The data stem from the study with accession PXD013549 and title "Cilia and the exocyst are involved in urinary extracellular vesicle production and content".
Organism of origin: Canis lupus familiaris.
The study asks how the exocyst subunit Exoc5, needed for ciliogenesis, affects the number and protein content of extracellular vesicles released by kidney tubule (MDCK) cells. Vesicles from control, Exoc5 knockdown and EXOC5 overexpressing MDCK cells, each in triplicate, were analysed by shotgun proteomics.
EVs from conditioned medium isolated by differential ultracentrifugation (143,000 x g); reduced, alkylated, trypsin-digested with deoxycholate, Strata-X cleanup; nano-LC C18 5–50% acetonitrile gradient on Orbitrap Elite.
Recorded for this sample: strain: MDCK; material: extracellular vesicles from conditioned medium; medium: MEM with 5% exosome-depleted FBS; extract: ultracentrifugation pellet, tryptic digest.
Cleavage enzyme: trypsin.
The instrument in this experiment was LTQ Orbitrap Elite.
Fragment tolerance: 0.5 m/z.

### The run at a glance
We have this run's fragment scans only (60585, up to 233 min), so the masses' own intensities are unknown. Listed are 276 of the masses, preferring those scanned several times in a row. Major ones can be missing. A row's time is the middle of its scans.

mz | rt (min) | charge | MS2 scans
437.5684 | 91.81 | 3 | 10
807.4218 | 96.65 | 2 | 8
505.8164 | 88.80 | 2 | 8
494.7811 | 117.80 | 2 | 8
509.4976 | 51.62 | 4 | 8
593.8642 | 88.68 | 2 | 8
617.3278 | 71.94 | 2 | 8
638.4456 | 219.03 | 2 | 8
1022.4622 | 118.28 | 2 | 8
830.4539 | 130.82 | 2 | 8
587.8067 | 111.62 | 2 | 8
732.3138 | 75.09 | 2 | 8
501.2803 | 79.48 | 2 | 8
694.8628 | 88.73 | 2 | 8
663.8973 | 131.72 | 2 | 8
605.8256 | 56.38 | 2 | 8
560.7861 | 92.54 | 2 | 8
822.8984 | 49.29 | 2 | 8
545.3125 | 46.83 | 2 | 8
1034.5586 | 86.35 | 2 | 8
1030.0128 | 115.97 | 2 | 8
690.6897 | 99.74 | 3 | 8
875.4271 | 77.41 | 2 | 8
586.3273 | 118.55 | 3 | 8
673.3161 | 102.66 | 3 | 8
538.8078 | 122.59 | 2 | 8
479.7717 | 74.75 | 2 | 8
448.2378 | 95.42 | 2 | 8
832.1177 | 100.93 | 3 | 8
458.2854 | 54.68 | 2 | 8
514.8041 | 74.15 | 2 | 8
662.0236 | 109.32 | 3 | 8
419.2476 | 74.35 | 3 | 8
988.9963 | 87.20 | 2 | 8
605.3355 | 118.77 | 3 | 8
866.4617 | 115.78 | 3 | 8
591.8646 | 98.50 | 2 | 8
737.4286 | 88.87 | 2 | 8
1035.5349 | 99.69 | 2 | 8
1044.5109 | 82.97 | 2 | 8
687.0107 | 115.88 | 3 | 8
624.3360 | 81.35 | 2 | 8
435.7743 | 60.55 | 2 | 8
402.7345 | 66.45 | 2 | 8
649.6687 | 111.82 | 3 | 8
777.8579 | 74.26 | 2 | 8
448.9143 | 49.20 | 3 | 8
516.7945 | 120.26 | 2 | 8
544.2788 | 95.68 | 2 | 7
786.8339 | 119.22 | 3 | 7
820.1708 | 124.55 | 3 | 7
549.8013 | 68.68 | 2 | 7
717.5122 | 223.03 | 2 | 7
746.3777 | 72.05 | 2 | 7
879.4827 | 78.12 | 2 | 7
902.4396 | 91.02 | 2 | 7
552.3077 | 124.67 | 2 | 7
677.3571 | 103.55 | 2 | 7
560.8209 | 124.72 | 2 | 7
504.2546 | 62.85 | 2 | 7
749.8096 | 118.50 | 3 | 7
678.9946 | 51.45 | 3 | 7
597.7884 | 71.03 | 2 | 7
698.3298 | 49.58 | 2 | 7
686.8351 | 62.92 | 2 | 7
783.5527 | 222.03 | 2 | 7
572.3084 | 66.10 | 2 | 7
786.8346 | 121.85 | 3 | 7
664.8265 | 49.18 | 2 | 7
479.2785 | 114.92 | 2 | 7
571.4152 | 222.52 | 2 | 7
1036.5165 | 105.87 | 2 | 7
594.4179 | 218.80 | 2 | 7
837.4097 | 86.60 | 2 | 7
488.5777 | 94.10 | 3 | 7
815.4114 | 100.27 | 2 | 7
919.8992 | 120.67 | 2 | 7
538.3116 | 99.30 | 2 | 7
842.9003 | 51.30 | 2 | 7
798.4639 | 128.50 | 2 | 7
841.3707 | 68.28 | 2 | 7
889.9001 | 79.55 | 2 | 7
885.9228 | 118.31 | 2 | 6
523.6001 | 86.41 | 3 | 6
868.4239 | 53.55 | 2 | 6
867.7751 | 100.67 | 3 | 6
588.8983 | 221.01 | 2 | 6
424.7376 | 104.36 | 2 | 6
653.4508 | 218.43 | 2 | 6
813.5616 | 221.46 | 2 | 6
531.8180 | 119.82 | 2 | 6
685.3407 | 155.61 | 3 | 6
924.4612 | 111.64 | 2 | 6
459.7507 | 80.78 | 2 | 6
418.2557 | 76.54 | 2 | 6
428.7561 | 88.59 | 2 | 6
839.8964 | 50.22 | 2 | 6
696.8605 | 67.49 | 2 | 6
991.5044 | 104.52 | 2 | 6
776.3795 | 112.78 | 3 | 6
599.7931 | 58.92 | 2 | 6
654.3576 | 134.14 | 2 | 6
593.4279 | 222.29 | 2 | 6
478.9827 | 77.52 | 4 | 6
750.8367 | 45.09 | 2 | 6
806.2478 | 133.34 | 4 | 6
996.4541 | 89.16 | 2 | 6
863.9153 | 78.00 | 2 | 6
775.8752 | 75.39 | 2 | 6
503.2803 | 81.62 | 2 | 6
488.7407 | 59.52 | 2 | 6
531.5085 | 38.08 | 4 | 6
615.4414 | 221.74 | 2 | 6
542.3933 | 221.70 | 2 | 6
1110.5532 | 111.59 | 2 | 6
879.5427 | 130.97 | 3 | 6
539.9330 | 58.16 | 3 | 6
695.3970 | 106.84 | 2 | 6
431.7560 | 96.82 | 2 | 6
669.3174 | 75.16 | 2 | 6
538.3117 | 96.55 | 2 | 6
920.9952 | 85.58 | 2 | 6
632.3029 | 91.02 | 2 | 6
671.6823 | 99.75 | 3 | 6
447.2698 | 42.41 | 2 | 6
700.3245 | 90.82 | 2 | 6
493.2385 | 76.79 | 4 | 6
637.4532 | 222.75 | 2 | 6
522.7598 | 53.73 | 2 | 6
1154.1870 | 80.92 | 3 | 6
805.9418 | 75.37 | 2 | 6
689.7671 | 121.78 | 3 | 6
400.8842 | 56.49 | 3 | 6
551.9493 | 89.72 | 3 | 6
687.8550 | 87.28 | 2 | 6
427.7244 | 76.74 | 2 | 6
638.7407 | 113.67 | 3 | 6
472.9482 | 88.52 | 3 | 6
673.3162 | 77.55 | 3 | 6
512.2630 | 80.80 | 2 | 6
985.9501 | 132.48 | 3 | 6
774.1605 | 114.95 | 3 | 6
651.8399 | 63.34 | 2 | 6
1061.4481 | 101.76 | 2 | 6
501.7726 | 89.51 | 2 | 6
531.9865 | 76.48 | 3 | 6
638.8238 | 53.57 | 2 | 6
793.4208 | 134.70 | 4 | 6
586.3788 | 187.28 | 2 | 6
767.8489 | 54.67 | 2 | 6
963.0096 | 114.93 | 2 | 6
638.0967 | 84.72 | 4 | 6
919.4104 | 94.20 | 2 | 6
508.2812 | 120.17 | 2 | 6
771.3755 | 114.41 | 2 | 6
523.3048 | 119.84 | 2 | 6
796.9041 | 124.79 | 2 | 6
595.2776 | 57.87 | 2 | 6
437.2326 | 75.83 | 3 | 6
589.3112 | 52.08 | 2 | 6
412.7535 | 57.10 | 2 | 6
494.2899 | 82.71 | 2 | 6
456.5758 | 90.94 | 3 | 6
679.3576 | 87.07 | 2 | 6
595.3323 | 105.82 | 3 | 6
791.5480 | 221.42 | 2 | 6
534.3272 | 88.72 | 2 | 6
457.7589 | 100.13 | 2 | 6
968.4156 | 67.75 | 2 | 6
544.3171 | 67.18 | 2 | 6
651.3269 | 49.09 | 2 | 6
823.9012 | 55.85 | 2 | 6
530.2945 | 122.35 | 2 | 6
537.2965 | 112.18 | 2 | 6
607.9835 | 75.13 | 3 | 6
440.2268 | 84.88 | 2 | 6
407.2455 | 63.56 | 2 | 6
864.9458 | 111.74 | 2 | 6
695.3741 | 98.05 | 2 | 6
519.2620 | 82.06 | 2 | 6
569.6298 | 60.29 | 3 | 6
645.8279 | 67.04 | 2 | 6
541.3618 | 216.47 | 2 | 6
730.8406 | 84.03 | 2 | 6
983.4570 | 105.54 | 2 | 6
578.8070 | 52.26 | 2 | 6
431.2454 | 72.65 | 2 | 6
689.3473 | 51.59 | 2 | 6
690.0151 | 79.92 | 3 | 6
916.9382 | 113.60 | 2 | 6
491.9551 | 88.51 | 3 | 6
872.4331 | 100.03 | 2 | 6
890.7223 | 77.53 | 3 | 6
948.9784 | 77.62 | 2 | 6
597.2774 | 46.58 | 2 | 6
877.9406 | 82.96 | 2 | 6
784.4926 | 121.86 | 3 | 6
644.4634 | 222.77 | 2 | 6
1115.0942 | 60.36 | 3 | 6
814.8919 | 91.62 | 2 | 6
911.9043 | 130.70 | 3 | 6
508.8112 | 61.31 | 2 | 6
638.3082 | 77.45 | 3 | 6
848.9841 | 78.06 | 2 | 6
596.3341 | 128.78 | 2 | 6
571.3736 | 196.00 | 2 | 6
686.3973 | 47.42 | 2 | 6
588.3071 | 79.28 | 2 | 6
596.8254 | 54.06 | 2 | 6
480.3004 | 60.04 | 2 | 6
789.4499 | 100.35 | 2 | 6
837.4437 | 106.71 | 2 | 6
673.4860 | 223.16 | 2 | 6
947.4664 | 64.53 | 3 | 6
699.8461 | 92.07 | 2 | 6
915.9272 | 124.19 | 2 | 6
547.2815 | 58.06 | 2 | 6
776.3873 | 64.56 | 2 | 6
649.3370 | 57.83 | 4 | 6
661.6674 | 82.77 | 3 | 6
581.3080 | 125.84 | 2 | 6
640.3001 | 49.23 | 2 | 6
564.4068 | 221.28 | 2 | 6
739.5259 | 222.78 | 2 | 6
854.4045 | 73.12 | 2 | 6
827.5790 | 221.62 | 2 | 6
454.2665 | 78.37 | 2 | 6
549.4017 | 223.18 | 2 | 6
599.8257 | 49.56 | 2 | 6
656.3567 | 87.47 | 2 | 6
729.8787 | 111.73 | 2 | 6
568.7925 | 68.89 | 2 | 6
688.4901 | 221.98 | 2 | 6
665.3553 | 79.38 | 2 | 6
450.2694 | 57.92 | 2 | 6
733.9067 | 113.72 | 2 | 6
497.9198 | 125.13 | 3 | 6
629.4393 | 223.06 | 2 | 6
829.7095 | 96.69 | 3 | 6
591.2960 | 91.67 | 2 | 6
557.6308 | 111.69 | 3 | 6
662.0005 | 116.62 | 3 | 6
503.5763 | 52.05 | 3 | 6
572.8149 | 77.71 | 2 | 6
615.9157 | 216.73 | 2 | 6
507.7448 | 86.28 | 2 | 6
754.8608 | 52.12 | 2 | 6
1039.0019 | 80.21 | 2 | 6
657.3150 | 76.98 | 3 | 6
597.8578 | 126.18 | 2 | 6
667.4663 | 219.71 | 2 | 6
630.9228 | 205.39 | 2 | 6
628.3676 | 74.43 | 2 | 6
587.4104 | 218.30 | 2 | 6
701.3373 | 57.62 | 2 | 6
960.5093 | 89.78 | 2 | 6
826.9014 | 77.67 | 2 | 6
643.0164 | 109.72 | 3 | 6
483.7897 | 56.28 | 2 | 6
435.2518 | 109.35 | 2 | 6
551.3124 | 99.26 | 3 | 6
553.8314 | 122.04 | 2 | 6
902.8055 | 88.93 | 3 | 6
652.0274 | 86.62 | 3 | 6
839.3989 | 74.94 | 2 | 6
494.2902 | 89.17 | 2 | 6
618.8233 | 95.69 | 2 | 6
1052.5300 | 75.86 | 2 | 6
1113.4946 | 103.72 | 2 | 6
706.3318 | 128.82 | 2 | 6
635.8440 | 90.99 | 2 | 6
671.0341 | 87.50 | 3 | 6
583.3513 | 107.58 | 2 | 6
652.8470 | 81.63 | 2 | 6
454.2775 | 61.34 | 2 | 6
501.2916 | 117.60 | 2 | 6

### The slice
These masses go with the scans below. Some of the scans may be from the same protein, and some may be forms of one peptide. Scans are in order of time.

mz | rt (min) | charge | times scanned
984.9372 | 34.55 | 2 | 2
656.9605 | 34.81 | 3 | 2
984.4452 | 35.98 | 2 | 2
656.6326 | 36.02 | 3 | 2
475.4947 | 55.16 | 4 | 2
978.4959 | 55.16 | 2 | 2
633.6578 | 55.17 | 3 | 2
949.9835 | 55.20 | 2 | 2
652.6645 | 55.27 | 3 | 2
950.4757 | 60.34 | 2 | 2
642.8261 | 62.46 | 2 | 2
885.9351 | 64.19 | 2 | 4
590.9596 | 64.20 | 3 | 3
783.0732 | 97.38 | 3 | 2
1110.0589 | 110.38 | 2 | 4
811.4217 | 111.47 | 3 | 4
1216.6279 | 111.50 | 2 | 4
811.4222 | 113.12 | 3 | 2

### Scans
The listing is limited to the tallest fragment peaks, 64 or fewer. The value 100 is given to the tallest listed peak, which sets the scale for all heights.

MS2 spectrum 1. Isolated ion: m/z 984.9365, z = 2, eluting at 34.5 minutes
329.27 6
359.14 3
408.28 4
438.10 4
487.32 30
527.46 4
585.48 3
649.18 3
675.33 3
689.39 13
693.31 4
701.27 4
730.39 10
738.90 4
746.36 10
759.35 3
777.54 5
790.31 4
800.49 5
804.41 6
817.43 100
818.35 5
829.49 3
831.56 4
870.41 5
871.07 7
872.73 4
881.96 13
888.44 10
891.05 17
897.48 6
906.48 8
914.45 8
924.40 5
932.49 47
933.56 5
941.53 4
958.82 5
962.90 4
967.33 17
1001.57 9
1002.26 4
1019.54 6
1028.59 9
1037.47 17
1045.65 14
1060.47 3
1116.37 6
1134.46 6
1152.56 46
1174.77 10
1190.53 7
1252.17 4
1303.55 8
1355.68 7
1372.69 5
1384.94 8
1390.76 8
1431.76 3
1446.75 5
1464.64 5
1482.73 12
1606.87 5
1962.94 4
Marked peaks: 487.32 is y4, 730.39 is y6 +QD, 817.43 is y7 +S, 932.49 is y8 +N(deam), 1045.65 is y9 +L, 1174.77 is y10 +E, 1303.55 is y11 +E, 1390.76 is y12 +S, 746.36 is y13(2+) +T, 1606.87 is y14 +D, 891.05 is y16(2+) +SS, 941.53 is y17(2+) +T, 924.40 is b9, 1037.47 is b10 +L, 1152.56 is b11 +N(deam), 1482.73 is b14 +SQD, 585.48 is y5-NH3, 800.49 is y7-NH3, 914.45 is y8-H2O, 1028.59 is y9-NH3, 1372.69 is y12-H2O, 881.96 is y16-H2O(2+), 906.48 is b9-H2O, 1019.54 is b10-H2O, 1134.46 is b11-H2O, 1464.64 is b14-H2O, 818.35 is y7+i, 933.56 is y8+i
Proposed sequence: STSSDTSEELN(deam)SQDSPRK
Certainty: 99%

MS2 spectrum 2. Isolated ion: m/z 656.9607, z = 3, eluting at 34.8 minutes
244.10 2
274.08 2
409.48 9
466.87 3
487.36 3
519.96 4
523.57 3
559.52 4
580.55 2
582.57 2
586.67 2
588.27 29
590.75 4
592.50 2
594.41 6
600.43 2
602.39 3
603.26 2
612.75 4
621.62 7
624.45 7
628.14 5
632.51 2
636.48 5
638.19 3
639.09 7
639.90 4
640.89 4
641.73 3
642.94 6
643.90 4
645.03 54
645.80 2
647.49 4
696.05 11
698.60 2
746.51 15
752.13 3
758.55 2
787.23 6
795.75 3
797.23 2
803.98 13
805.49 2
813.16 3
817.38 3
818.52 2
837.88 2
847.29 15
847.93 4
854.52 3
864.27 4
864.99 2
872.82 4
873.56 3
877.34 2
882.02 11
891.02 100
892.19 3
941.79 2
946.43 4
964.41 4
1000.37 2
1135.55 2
Same neutral mass as scan 1, at another charge and at about the same time. The peaks in common include that scan's y4, y7, y13(2+) and y16(2+).
Marked peaks: 487.36 is y4, 602.39 is y5 +D, 817.38 is y7 +SQ, 409.48 is y7(2+), 696.05 is y12(2+), 746.51 is y13(2+) +T, 803.98 is y14(2+) +D, 847.29 is y15(2+) +S, 891.02 is y16(2+) +S, 882.02 is y16-H2O(2+), 588.27 is y10(2+) or y16-H2O(3+), 818.52 is y7+i
Proposed sequence: STSSDTSEELN(deam)SQDSPRK
Certainty: 85%
Alternatives: STSSDTSEELNSQ(deam)DSPRK - 10%

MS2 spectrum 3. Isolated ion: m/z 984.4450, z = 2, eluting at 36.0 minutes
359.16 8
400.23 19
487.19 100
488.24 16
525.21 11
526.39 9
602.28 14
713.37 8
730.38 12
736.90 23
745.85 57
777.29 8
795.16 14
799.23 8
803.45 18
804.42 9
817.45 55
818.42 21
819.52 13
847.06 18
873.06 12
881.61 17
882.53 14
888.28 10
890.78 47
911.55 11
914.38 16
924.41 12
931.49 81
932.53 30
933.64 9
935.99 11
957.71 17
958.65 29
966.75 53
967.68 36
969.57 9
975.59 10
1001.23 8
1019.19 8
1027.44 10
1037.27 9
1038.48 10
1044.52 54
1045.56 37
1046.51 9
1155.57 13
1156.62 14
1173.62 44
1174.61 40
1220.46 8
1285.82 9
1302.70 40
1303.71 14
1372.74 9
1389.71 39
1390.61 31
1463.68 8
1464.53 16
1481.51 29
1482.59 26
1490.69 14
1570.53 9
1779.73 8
Relative to scan 1, the neutral mass is about 0.98 Da lighter. Shared peaks include scan 1's b9, b10, y4, y6, y7 and y16(2+).
Marked peaks: 400.23 is y3 +PRK, 487.19 is y4 +S, 602.28 is y5 +D, 730.38 is y6 +Q, 817.45 is y7 +S, 931.49 is y8 +N, 1044.52 is y9 +L, 1173.62 is y10 +E, 1302.70 is y11 +E, 1389.71 is y12 +S, 1490.69 is y13 +T, 745.85 is y13(2+), 803.45 is y14(2+) +D, 847.06 is y15(2+) +S, 1779.73 is y16 +S, 890.78 is y16(2+), 795.16 is b8, 924.41 is b9 +E, 1037.27 is b10 +L, 1481.51 is b14, 911.55 is b17(2+) +SPR, 713.37 is y6-NH3, 799.23 is y7-H2O, 914.38 is y8-NH3, 1155.57 is y10-H2O, 1156.62 is y10-NH3, 1372.74 is y12-NH3, 881.61 is y16-H2O(2+), 777.29 is b8-H2O, 1019.19 is b10-H2O, 1220.46 is b12-H2O, 1463.68 is b14-H2O, 1464.53 is b14-NH3, 975.59 is p-H2O(2+), 488.24 is y4+i, 818.42 is y7+i, 932.53 is y8+i, 1045.56 is y9+i, 1174.61 is y10+i, 1303.71 is y11+i, 1390.61 is y12+i, 1482.59 is b14+i
Proposed sequence: STSSDTSEELNSQDSPRK
Certainty: 99%

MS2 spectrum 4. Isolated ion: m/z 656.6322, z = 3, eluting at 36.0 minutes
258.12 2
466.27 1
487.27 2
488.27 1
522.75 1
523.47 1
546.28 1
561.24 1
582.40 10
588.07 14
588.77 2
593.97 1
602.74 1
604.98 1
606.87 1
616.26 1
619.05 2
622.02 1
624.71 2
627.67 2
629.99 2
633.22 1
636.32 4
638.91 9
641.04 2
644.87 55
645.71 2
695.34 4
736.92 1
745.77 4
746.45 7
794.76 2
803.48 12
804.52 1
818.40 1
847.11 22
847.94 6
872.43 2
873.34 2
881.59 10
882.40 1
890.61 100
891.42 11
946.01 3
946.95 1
The same neutral mass as scan 3, in a different charge state and at about the same time. Shared peaks include that scan's y13(2+), y14(2+), y15(2+) and y16(2+).
Marked peaks: 695.34 is y12(2+), 745.77 is y13(2+) +T, 803.48 is y14(2+) +D, 847.11 is y15(2+) +S, 890.61 is y16(2+) +S, 881.59 is y16-H2O(2+)
Proposed sequence: STSSDTSEELNSQDSPRK
Certainty: 99%

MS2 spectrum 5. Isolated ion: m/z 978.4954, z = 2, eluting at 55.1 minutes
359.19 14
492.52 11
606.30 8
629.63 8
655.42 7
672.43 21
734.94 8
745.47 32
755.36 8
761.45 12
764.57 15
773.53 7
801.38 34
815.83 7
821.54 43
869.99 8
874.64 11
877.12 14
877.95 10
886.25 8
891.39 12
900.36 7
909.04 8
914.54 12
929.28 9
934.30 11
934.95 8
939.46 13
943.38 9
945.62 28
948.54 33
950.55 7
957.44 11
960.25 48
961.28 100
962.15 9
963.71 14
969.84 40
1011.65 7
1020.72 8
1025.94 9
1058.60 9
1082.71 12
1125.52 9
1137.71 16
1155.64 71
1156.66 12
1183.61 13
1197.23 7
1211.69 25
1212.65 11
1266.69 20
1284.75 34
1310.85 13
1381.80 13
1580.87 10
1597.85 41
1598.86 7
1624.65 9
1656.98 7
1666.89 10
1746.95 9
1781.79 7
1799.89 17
Marked peaks: 359.19 is y3 +SPR, 745.47 is y7, 874.64 is y8 +E, 945.62 is y9 +A, 1058.60 is y10 +L, 1155.64 is y11 +P, 1284.75 is y12 +E, 764.57 is y14(2+) +SR, 821.54 is y15(2+) +N, 914.54 is y16(2+) +E(cam), 672.43 is b5, 801.38 is b6 +E, 1011.65 is b8 +PL, 1082.71 is b9 +A, 1211.69 is b10 +E, 606.30 is b10(2+), 1310.85 is b11 +V, 1381.80 is b12 +A, 734.94 is b13(2+) +S, 1597.85 is b14 +E, 1781.79 is b16 +SP, 1137.71 is y11-H2O, 1266.69 is y12-H2O, 655.42 is b5-NH3, 1580.87 is b14-NH3, 1666.89 is b15-H2O, 773.53 is a6, 1656.98 is a15, 969.84 is p-H2O(2+), 1156.66 is y11+i, 1212.65 is b10+i, 1598.86 is b14+i
Proposed sequence: KE(cam)NSREPLAEVASESPR
Certainty: 35%
Alternatives: K(cam)ENSREPLAEVASESPR - 20%; (cam)-KENSREPLAEVASESPR - 20%

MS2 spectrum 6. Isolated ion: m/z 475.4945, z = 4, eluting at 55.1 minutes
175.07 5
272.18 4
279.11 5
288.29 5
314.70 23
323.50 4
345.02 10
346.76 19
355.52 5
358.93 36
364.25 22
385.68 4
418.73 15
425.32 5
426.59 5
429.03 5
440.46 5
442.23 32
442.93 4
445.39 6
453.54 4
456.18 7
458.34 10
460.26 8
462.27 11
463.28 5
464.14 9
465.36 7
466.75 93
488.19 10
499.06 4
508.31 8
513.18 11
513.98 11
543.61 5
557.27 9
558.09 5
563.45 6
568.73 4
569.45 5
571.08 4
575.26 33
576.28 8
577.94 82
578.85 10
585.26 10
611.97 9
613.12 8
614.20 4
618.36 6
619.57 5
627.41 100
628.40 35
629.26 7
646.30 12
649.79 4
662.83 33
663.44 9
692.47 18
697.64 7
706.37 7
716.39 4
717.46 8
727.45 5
Marked peaks: 175.07 is y1 +R, 272.18 is y2 +P, 358.93 is y3 +S, 488.19 is y4 +E, 575.26 is y5 +S, 646.30 is y6 +A, 513.18 is b9(2+), 577.94 is b10(2+) +E, 627.41 is b11(2+) +V, 418.73 is b11(3+), 662.83 is b12(2+) +A, 706.37 is b13(2+) +S, 557.27 is y5-H2O, 442.23 is b12(3+) or b4-NH3, 576.28 is y5+i
Proposed sequence: KENSREPLAEVASESPR
Certainty: 98%

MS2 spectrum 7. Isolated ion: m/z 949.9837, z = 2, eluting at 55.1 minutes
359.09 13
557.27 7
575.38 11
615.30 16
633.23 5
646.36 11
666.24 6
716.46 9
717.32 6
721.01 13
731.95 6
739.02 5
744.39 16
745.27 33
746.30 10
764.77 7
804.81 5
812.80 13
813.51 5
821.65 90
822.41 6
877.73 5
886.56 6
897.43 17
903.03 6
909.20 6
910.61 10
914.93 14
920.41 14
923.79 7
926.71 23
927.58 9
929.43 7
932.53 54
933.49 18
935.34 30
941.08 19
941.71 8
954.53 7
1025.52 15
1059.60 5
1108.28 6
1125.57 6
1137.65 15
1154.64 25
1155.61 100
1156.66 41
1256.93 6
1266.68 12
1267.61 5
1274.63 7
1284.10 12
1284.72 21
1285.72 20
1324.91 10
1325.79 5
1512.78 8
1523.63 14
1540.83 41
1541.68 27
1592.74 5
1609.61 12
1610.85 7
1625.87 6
Same neutral mass as scan 6, at another charge and at about the same time. Shared peaks include scan 6's y3, y5 and y6.
Marked peaks: 359.09 is y3 +SPR, 575.38 is y5 +SE, 646.36 is y6 +A, 745.27 is y7 +V, 1155.61 is y11, 1284.72 is y12 +E, 721.01 is y13(2+) +R, 821.65 is y15(2+) +NS, 615.30 is b5, 744.39 is b6 +E, 954.53 is b8 +PL, 1025.52 is b9 +A, 1154.64 is b10 +E, 1540.83 is b14, 557.27 is y5-H2O, 1266.68 is y12-H2O, 716.46 is a6, 813.51 is a7, 1512.78 is a14, 1137.65 is y11-H2O or b10-NH3, 941.08 is p-H2O(2+), 746.30 is y7+i, 1156.66 is y11+i, 1285.72 is y12+i, 1541.68 is b14+i
Proposed sequence: KENSREPLAEVASESPR
Certainty: 99%

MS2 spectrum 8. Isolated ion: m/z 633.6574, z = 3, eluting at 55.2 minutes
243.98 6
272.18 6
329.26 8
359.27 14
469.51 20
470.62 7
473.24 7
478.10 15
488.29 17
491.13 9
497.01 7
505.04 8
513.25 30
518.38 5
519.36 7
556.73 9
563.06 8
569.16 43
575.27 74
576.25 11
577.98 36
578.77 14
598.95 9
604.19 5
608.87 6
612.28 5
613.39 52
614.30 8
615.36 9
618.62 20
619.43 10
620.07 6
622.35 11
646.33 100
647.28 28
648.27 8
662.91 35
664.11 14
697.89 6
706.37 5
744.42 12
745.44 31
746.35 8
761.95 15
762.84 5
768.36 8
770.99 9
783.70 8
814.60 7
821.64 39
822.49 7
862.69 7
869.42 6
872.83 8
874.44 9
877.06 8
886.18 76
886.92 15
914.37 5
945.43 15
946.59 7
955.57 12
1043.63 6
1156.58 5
The same neutral mass as scan 6, in a different charge state and at about the same time. The peaks in common include that scan's b10(2+), b12(2+), b13(2+), y2, y3, y4, y5 and y6.
Marked peaks: 272.18 is y2 +PR, 359.27 is y3 +S, 488.29 is y4 +E, 575.27 is y5 +S, 646.33 is y6 +A, 745.44 is y7 +V, 874.44 is y8 +E, 945.43 is y9 +A, 473.24 is y9(2+), 821.64 is y15(2+), 886.18 is y16(2+) +E, 615.36 is b5, 744.42 is b6 +E, 478.10 is b8(2+) +PL, 513.25 is b9(2+) +A, 577.98 is b10(2+) +E, 662.91 is b12(2+) +VA, 706.37 is b13(2+) +S, 770.99 is b14(2+) +E, 814.60 is b15(2+) +S, 877.06 is y16-H2O(2+), 761.95 is b14-H2O(2+), 576.25 is y5+i, 647.28 is y6+i, 746.35 is y7+i, 946.59 is y9+i
Proposed sequence: KENSREPLAEVASESPR
Certainty: 99%

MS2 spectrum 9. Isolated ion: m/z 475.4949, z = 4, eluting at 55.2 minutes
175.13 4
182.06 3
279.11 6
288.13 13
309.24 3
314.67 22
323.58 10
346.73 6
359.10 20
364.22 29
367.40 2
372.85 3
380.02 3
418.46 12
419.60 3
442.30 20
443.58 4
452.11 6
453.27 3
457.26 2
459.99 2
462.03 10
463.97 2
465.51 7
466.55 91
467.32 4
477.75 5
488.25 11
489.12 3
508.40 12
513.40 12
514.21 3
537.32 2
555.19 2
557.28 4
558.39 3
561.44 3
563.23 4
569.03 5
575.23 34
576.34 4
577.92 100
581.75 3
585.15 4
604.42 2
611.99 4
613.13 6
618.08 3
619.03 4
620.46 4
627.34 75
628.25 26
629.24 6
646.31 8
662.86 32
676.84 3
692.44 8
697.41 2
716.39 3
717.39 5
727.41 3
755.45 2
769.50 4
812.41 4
The same neutral mass as scan 8, at another charge and at about the same time. Shared peaks include that scan's b9(2+), b10(2+), b12(2+), y3, y4, y5 and y6.
Marked peaks: 175.13 is y1 +R, 359.10 is y3 +SP, 488.25 is y4 +E, 575.23 is y5 +S, 288.13 is y5(2+), 646.31 is y6 +A, 323.58 is y6(2+), 513.40 is b9(2+), 577.92 is b10(2+) +E, 627.34 is b11(2+) +V, 662.86 is b12(2+) +A, 557.28 is y5-H2O, 442.30 is b12(3+) or b4-NH3, 489.12 is y4+i, 576.34 is y5+i
Proposed sequence: KENSREPLAEVASESPR
Certainty: 99%

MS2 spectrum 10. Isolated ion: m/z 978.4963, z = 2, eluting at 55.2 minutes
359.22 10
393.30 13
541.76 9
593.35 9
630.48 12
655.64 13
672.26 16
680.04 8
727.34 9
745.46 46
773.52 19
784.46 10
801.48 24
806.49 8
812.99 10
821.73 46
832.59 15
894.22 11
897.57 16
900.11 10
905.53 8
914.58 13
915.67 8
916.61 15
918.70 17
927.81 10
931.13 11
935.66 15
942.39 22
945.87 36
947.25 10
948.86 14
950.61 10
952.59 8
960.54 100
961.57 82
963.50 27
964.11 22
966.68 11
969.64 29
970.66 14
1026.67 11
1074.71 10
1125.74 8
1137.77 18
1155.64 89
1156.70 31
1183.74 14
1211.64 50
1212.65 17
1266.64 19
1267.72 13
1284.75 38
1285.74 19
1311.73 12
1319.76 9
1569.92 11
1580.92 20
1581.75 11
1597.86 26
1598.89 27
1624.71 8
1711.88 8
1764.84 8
Against scan 7, this peptide measures about 57.03 Da heavier. Recurring here: that scan's y3, y7, y11, y12 and y15(2+). Moved by the same mass: that scan's b6 to 801.48, b10 to 1211.64, b14 to 1597.86.
Marked peaks: 359.22 is y3 +SPR, 745.46 is y7, 1155.64 is y11, 1284.75 is y12 +E, 821.73 is y15(2+) +NSR, 914.58 is y16(2+) +E(cam), 801.48 is b6, 1211.64 is b10, 1597.86 is b14, 1624.71 is y15-NH3, 784.46 is b6-NH3, 1580.92 is b14-NH3, 1764.84 is b16-NH3, 773.52 is a6, 969.64 is p-H2O(2+), 1156.70 is y11+i, 1212.65 is b10+i, 1285.74 is y12+i, 1581.75 is b14-NH3+i, 1598.89 is b14+i
Proposed sequence: KE(cam)NSREPLAEVASESPR
Certainty: 55%
Alternatives: (cam)-KENSREPLAEVASESPR - 10%; K(cam)ENSREPLAEVASESPR - 5%

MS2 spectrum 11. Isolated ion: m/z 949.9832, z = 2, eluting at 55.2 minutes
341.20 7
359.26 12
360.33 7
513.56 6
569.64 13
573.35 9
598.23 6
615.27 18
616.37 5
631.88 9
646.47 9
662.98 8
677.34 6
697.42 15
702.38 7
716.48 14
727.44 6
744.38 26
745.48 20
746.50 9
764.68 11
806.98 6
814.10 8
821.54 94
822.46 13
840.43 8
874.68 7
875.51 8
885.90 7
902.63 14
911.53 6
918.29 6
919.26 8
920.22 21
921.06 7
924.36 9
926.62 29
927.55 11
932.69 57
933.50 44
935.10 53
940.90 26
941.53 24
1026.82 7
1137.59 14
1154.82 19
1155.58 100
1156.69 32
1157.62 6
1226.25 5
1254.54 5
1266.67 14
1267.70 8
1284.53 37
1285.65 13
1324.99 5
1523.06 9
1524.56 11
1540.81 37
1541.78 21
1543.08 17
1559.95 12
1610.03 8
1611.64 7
Same precursor as scan 7 and at about the same time. Recurring here: scan 7's b6, b10, b14, y3, y6, y11, y12 and y15(2+).
Marked peaks: 359.26 is y3 +SPR, 646.47 is y6 +ASE, 874.68 is y8 +EV, 1155.58 is y11 +PLA, 1284.53 is y12 +E, 764.68 is y14(2+) +SR, 821.54 is y15(2+) +N, 885.90 is y16(2+) +E, 615.27 is b5, 744.38 is b6 +E, 1154.82 is b10, 662.98 is b12(2+) +VA, 1540.81 is b14 +SE, 341.20 is y3-H2O, 1266.67 is y12-H2O, 598.23 is b5-NH3, 716.48 is a6, 1137.59 is b10-NH3 or y11-H2O, 940.90 is p-H2O(2+), 616.37 is b5+i, 1156.69 is y11+i, 1267.70 is y12-H2O+i, 1285.65 is y12+i, 1541.78 is b14+i
Proposed sequence: KENSREPLAEVASESPR
Certainty: 99%

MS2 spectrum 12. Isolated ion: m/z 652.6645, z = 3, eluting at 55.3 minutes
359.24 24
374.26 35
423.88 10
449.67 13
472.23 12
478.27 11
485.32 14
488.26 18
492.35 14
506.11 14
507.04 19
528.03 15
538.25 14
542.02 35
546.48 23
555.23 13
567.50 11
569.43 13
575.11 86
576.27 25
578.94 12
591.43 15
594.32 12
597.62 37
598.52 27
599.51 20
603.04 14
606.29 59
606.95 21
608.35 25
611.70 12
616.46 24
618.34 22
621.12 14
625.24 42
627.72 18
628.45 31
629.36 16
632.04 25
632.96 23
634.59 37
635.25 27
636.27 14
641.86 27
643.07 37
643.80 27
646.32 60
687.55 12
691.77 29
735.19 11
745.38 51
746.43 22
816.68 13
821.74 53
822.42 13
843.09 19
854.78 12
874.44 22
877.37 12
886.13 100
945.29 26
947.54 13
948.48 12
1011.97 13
Marked peaks: 359.24 is y3 +SPR, 488.26 is y4 +E, 575.11 is y5 +S, 646.32 is y6 +A, 745.38 is y7 +V, 874.44 is y8 +E, 643.07 is y12(2+), 821.74 is y15(2+) +NSR, 886.13 is y16(2+) +E, 449.67 is b7(2+), 542.02 is b9(2+) +LA, 606.29 is b10(2+) +E, 843.09 is b15(2+), 576.27 is y5+i, 746.43 is y7+i
Proposed sequence: (cam)-KENSREPLAEVASESPR
Certainty: 50%
Alternatives: K(cam)ENSREPLAEVASESPR - 40%

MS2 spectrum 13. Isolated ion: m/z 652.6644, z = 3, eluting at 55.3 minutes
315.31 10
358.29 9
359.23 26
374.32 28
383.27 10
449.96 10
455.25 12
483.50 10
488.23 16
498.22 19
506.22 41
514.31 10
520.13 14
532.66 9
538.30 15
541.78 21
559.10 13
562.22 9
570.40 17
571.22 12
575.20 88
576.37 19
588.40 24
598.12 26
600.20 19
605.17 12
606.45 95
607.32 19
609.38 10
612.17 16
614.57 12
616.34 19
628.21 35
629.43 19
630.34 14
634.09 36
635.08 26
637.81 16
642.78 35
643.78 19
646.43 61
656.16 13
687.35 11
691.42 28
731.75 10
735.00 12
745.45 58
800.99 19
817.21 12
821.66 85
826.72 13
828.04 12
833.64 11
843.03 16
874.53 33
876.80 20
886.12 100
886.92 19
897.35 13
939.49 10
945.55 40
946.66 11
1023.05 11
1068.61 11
Against scan 7, this peptide measures about 57.02 Da heavier. The peaks in common include scan 7's y3, y5, y6, y7 and y15(2+).
Marked peaks: 359.23 is y3 +SPR, 488.23 is y4 +E, 575.20 is y5 +S, 646.43 is y6 +A, 745.45 is y7 +V, 874.53 is y8 +E, 945.55 is y9 +A, 642.78 is y12(2+) +EPL, 821.66 is y15(2+) +NSR, 886.12 is y16(2+) +E, 315.31 is b2 +(cam)-KE, 449.96 is b7(2+), 506.22 is b8(2+) +L, 541.78 is b9(2+) +A, 606.45 is b10(2+) +E, 656.16 is b11(2+) +V, 691.42 is b12(2+) +A, 735.00 is b13(2+) +S, 843.03 is b15(2+) +ES, 576.37 is y5+i, 946.66 is y9+i
Proposed sequence: (cam)-KENSREPLAEVASESPR
Certainty: 65%
Alternatives: K(cam)ENSREPLAEVASESPR - 25%

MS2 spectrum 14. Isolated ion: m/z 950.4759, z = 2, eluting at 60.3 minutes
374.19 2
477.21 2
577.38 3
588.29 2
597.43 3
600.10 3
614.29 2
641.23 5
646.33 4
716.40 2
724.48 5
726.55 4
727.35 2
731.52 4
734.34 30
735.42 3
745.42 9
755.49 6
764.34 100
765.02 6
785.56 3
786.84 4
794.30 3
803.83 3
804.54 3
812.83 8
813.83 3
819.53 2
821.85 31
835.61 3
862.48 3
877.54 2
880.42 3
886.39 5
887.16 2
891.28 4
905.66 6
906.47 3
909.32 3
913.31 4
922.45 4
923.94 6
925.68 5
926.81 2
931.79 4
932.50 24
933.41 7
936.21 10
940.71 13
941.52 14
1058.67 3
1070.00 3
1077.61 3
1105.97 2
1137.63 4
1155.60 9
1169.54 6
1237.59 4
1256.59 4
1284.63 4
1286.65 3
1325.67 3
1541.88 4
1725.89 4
Relative to scan 7, this peptide measures about 0.98 Da heavier. Recurring here: scan 7's y6, y12 and y15(2+).
Marked peaks: 646.33 is y6, 1058.67 is y10, 1284.63 is y12 +EP, 764.34 is y14(2+) +SR, 821.85 is y15(2+) +N(deam), 1325.67 is b12, 1541.88 is b14 +SE, 1725.89 is b16 +SP, 1237.59 is b11-NH3, 588.29 is a5, 745.42 is y7 or b6, 1155.60 is y11 or b10, 941.52 is p-H2O(2+)
Proposed sequence: KEN(deam)SREPLAEVASESPR
Certainty: 98%

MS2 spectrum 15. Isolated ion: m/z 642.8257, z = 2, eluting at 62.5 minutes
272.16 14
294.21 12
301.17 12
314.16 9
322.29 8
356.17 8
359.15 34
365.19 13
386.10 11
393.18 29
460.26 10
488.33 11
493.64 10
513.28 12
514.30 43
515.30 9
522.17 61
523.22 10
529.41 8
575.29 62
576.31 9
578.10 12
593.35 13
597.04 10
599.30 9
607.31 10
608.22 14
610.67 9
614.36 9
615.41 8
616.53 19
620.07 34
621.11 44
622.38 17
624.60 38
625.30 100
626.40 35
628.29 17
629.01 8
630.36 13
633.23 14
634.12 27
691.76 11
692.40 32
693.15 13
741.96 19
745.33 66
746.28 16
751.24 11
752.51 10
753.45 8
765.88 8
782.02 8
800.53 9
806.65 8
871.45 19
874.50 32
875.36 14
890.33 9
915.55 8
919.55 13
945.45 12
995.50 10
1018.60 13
Relative to scan 6, the neutral mass is about 614.31 Da lighter. Recurring here: scan 6's y2, y3, y4 and y5.
Marked peaks: 272.16 is y2 +PR, 359.15 is y3 +S, 488.33 is y4 +E, 575.29 is y5 +S, 745.33 is y7 +VA, 874.50 is y8 +E, 945.45 is y9 +A, 628.29 is y6-H2O, 393.18 is b4-H2O, 522.17 is b5-H2O, 692.40 is b7-H2O, 995.50 is b10-H2O, 523.22 is b5-H2O+i, 576.31 is y5+i, 746.28 is y7+i, 875.36 is y8+i
Proposed sequence: EPLAEVASESPR
Certainty: 99%

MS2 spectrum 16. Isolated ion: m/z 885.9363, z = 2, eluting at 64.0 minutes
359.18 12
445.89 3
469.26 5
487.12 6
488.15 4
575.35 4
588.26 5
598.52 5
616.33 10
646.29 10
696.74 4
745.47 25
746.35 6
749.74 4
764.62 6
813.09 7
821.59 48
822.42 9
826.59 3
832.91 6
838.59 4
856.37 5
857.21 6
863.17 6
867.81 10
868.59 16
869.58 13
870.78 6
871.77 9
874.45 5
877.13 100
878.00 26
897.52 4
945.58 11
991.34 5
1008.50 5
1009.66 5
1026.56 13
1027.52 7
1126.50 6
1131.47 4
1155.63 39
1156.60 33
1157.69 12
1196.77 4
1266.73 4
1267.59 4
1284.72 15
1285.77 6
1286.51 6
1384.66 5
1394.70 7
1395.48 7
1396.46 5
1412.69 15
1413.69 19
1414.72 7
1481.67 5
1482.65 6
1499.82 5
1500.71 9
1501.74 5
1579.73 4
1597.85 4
Against scan 6, this peptide measures about 128.09 Da lighter. Recurring here: that scan's y3, y5 and y6.
Marked peaks: 359.18 is y3 +SPR, 575.35 is y5 +SE, 646.29 is y6 +A, 745.47 is y7 +V, 874.45 is y8 +E, 945.58 is y9 +A, 1155.63 is y11 +PL, 1284.72 is y12 +E, 764.62 is y14(2+) +SR, 821.59 is y15(2+) +N, 616.33 is b5, 826.59 is b7 +PL, 897.52 is b8 +A, 1026.56 is b9 +E, 1196.77 is b11 +VA, 1412.69 is b13 +SE, 1499.82 is b14 +S, 856.37 is y8-H2O, 1267.59 is y12-NH3, 469.26 is b4-H2O, 1008.50 is b9-H2O, 1394.70 is b13-H2O, 1481.67 is b14-H2O, 1482.65 is b14-NH3, 1579.73 is b15-NH3, 588.26 is a5, 877.13 is p-H2O(2+), 746.35 is y7+i, 1027.52 is b9+i, 1156.60 is y11+i, 1285.77 is y12+i
Proposed sequence: ENSREPLAEVASESPR
Certainty: 99%

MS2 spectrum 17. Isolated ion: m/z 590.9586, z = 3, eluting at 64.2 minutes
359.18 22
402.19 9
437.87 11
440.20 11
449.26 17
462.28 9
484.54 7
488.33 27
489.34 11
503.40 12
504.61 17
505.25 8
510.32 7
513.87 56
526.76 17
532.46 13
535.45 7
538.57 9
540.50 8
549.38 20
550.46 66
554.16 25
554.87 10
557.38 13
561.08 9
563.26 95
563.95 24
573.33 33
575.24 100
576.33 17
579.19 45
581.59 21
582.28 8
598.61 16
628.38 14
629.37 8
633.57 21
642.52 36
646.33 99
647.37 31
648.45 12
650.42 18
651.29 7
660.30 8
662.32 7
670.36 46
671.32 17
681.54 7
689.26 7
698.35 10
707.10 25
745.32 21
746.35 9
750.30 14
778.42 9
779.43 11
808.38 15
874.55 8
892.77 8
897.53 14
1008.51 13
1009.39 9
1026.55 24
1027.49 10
Same neutral mass as scan 16, in a different charge state and at about the same time. Shared peaks include scan 16's b8, b9, y3, y5, y6, y7 and y8.
Marked peaks: 359.18 is y3 +SPR, 488.33 is y4 +E, 575.24 is y5 +S, 646.33 is y6 +A, 745.32 is y7 +V, 874.55 is y8 +E, 437.87 is y8(2+), 897.53 is b8, 449.26 is b8(2+), 1026.55 is b9 +E, 513.87 is b9(2+), 563.26 is b10(2+) +V, 642.52 is b12(2+) +AS, 707.10 is b13(2+) +E, 750.30 is b14(2+) +S, 808.38 is b7-H2O, 1008.51 is b9-H2O, 489.34 is y4+i, 576.33 is y5+i, 647.37 is y6+i, 746.35 is y7+i, 1009.39 is b9-H2O+i, 1027.49 is b9+i
Proposed sequence: ENSREPLAEVASESPR
Certainty: 90%

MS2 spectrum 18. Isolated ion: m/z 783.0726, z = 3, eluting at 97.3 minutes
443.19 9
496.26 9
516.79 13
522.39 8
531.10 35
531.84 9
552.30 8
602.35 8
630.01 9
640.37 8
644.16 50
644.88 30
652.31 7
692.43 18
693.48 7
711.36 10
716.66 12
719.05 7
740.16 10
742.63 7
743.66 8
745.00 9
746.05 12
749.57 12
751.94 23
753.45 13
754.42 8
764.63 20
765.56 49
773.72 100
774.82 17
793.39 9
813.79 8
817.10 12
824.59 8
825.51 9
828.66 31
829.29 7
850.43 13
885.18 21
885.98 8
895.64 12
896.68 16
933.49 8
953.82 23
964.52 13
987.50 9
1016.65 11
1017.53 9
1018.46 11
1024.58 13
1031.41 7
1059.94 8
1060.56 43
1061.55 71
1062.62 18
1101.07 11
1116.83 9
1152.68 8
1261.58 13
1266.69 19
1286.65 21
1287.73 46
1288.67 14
Marked peaks: 602.35 is y5, 964.52 is y8 +FTN, 1061.55 is y9 +P, 1287.73 is y11 +PE, 749.57 is y13(2+) +PL, 828.66 is y15(2+) +TG, 885.18 is y16(2+) +L, 953.82 is y17(2+) +H, 793.39 is b7, 850.43 is b8 +G, 1060.56 is b10 +PL, 531.10 is b10(2+), 1286.65 is b12 +PE, 1101.07 is b20(2+), 644.16 is b12(2+) or y11(2+), 692.43 is b6 or b13(2+), 1062.62 is y9+i, 1288.67 is y11+i
Proposed sequence: PSQEHLTGPLPEPFTNGEIRK
Certainty: 99%

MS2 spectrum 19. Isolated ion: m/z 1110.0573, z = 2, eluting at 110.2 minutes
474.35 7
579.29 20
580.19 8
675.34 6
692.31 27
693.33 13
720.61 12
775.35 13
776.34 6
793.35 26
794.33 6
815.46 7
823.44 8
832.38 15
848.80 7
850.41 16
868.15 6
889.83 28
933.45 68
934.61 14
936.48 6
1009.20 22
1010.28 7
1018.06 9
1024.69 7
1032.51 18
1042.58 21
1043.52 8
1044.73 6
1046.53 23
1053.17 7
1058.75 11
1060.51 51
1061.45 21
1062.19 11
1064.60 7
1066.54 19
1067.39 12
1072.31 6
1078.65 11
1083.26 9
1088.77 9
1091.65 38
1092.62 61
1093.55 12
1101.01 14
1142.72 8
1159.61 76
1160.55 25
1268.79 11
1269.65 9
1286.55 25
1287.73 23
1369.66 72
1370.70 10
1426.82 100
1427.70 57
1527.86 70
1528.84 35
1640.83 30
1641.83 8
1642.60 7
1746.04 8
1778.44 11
Compared with scan 18, the neutral mass is about 128.10 Da lighter. Shared peaks include that scan's b7, b8, b10 and b12. Shifted by that mass: that scan's y5 to 474.35 (y4 here), y9 to 933.45 (y8 here), y11 to 1159.61 (y10 here).
Marked peaks: 474.35 is y4, 933.45 is y8, 1159.61 is y10 +PE, 1369.66 is y12 +PL, 1426.82 is y13 +G, 1527.86 is y14 +T, 1640.83 is y15 +L, 1018.06 is y18(2+) +QEH, 579.29 is b5, 692.31 is b6 +L, 793.35 is b7 +T, 850.41 is b8 +G, 1060.51 is b10 +PL, 1286.55 is b12 +PE, 1009.20 is y18-H2O(2+), 675.34 is b6-NH3, 775.35 is b7-H2O, 832.38 is b8-H2O, 1042.58 is b10-H2O, 1032.51 is a10, 1101.01 is p-H2O(2+), 580.19 is b5+i, 693.33 is b6+i, 794.33 is b7+i, 934.61 is y8+i, 1061.45 is b10+i, 1160.55 is y10+i, 1287.73 is b12+i, 1370.70 is y12+i, 1427.70 is y13+i, 1528.84 is y14+i, 1641.83 is y15+i
Proposed sequence: PSQEHLTGPLPEPFTNGEIR
Certainty: 98%

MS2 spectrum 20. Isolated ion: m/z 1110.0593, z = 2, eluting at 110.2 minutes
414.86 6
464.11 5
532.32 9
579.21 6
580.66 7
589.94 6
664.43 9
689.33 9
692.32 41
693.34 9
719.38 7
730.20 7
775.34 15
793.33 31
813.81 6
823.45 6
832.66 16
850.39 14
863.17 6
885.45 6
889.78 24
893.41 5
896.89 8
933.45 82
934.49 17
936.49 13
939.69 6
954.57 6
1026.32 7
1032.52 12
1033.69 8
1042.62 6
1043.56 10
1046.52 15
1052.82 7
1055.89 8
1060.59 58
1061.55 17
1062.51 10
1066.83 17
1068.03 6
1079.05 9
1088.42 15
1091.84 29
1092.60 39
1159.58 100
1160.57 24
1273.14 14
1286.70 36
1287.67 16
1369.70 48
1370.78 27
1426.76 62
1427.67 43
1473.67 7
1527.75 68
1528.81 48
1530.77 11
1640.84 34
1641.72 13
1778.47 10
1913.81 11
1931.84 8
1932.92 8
Same precursor as scan 19 and at about the same time. The peaks in common include that scan's b10, b12, y8, y10, y12, y13, y14 and y15.
Marked peaks: 689.33 is y6, 933.45 is y8 +PF, 1062.51 is y9 +E, 1159.58 is y10 +P, 1369.70 is y12 +PL, 1426.76 is y13 +G, 1527.75 is y14 +T, 1640.84 is y15 +L, 889.78 is y16(2+) +H, 579.21 is b5, 692.32 is b6 +L, 793.33 is b7 +T, 850.39 is b8 +G, 1060.59 is b10 +PL, 1286.70 is b12 +PE, 1530.77 is b14 +PF, 1931.84 is b18, 775.34 is b7-H2O, 1042.62 is b10-H2O, 1043.56 is b10-NH3, 1913.81 is b18-H2O, 664.43 is a6, 1032.52 is a10, 693.34 is b6+i, 934.49 is y8+i, 1160.57 is y10+i, 1287.67 is b12+i, 1370.78 is y12+i, 1427.67 is y13+i, 1528.81 is y14+i, 1641.72 is y15+i, 1932.92 is b18+i
Proposed sequence: PSQEHLTGPLPEPFTNGEIR
Certainty: 99%

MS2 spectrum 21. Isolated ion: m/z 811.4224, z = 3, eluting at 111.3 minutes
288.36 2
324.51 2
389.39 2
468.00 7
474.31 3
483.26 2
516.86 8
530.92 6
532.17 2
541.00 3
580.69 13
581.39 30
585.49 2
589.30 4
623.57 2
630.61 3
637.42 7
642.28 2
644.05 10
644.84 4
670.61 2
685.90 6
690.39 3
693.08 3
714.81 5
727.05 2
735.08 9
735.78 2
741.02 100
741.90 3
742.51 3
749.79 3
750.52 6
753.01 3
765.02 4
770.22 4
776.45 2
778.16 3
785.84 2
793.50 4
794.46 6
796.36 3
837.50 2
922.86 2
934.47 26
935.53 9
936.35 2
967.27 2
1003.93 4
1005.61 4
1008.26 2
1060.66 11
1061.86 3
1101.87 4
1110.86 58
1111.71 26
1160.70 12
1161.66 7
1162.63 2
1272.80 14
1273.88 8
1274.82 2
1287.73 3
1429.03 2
Marked peaks: 288.36 is y2 +IR, 474.31 is y4 +GE, 589.30 is y5 +N(deam), 690.39 is y6 +T, 837.50 is y7 +F, 934.47 is y8 +P, 468.00 is y8(2+), 1160.70 is y10 +PE, 765.02 is y14(2+), 1110.86 is y20(2+), 1005.61 is b9, 580.69 is b11(2+) +GP, 1272.80 is b12 +L, 735.08 is y20-H2O(3+), 741.02 is y20(3+) or b14-H2O(2+), 935.53 is y8+i, 1161.66 is y10+i
Proposed sequence: VIPSQEHLTGPLPEPFTN(deam)GEIR
Certainty: 98%

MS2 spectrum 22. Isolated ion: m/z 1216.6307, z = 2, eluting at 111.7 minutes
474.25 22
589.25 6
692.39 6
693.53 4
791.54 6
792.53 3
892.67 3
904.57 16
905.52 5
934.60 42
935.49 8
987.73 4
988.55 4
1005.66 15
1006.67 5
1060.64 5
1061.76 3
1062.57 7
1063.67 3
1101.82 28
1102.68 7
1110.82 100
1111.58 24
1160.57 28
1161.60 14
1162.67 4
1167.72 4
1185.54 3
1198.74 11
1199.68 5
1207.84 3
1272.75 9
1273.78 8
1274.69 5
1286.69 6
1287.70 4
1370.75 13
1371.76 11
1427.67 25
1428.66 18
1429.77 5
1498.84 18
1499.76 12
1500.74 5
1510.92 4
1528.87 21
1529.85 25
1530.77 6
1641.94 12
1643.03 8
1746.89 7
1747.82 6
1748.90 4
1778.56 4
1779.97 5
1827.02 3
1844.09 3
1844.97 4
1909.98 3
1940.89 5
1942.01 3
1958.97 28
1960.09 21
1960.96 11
The same neutral mass as scan 21, in a different charge state and at about the same time. Recurring here: scan 21's b9, b12, y4, y5, y8, y10 and y20(2+).
Marked peaks: 474.25 is y4, 589.25 is y5 +N(deam), 934.60 is y8 +PFT, 1160.57 is y10 +PE, 1370.75 is y12 +PL, 1427.67 is y13 +G, 1528.87 is y14 +T, 1641.94 is y15 +L, 1110.82 is y20(2+), 791.54 is b7, 904.57 is b8 +L, 1005.66 is b9 +T, 1062.57 is b10 +G, 1272.75 is b12 +PL, 1498.84 is b14 +PE, 1844.09 is b17 +PFT, 1958.97 is b18 +N(deam), 1510.92 is y14-H2O, 1101.82 is y20-H2O(2+), 987.73 is b9-H2O, 988.55 is b9-NH3, 1827.02 is b17-NH3, 1940.89 is b18-H2O, 1207.84 is p-H2O(2+), 792.53 is b7+i, 905.52 is b8+i, 935.49 is y8+i, 1006.67 is b9+i, 1161.60 is y10+i, 1371.76 is y12+i, 1428.66 is y13+i, 1499.76 is b14+i, 1529.85 is y14+i, 1643.03 is y15+i, 1844.97 is b17+i, 1960.09 is b18+i
Proposed sequence: VIPSQEHLTGPLPEPFTN(deam)GEIR
Certainty: 98%

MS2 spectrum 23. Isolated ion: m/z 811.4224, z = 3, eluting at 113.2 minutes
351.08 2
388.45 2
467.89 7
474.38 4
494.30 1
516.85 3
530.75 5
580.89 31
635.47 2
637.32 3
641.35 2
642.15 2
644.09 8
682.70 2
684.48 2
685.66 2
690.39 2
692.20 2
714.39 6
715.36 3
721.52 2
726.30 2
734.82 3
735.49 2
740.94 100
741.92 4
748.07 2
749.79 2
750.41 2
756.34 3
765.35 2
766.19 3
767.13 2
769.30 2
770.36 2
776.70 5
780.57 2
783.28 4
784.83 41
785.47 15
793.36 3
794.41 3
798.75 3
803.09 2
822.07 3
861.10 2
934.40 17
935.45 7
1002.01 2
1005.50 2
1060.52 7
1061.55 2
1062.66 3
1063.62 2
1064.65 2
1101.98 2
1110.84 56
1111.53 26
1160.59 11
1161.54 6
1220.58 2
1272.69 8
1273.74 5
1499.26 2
Same precursor as scan 21, but 2 min later. Shared peaks include scan 21's b9, b12, y4, y6, y8, y8(2+), y10 and y20(2+).
Marked peaks: 474.38 is y4, 690.39 is y6 +TN(deam), 934.40 is y8 +PF, 467.89 is y8(2+), 1160.59 is y10 +PE, 714.39 is y13(2+) +GPL, 1110.84 is y20(2+), 1005.50 is b9, 1062.66 is b10 +G, 1272.69 is b12 +PL, 798.75 is b15(2+) +PEP, 740.94 is y20(3+) or b14-H2O(2+), 935.45 is y8+i, 1161.54 is y10+i
Proposed sequence: VIPSQEHLTGPLPEPFTN(deam)GEIR
Certainty: 95%

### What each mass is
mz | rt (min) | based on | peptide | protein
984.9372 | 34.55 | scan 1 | STSSDTSEELN(deam)SQDSPRK | NHERF1
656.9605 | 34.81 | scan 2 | STSSDTSEELN(deam)SQDSPRK (site uncertain) | NHERF1
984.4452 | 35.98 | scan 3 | STSSDTSEELNSQDSPRK | NHERF1
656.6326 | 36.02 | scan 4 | STSSDTSEELNSQDSPRK | NHERF1
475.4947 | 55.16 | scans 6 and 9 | KENSREPLAEVASESPR | NHERF1
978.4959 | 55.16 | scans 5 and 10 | KE(cam)NSREPLAEVASESPR (uncertain) | NHERF1, if the peptide is right
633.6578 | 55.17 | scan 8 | KENSREPLAEVASESPR | NHERF1
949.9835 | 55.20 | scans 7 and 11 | KENSREPLAEVASESPR | NHERF1
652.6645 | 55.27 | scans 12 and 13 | (cam)-KENSREPLAEVASESPR (site uncertain) | NHERF1
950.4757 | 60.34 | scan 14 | KEN(deam)SREPLAEVASESPR | NHERF1
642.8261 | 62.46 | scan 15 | EPLAEVASESPR | NHERF1
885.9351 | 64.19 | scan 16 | ENSREPLAEVASESPR | NHERF1
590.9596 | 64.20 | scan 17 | ENSREPLAEVASESPR | NHERF1
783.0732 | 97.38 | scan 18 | PSQEHLTGPLPEPFTNGEIRK | NHERF1
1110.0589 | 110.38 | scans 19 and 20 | PSQEHLTGPLPEPFTNGEIR | NHERF1
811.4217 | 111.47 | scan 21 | VIPSQEHLTGPLPEPFTN(deam)GEIR | NHERF1
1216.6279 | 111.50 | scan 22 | VIPSQEHLTGPLPEPFTN(deam)GEIR | NHERF1
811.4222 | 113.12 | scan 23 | VIPSQEHLTGPLPEPFTN(deam)GEIR | NHERF1

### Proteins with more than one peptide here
- Scans 1, 2, 3, 4, 6, 7, 8, 9, 11, 12, 13, 14, 15, 16, 17, 18, 19, 20, 21, 22 and 23: 7 peptides of Na(+)/H(+) exchange regulatory cofactor NHE-RF (NHERF1, A0A8P0SA85). These scans cover residues 251-289 and 295-312 of its 366 residues. Scans 5 and 10 may belong here too.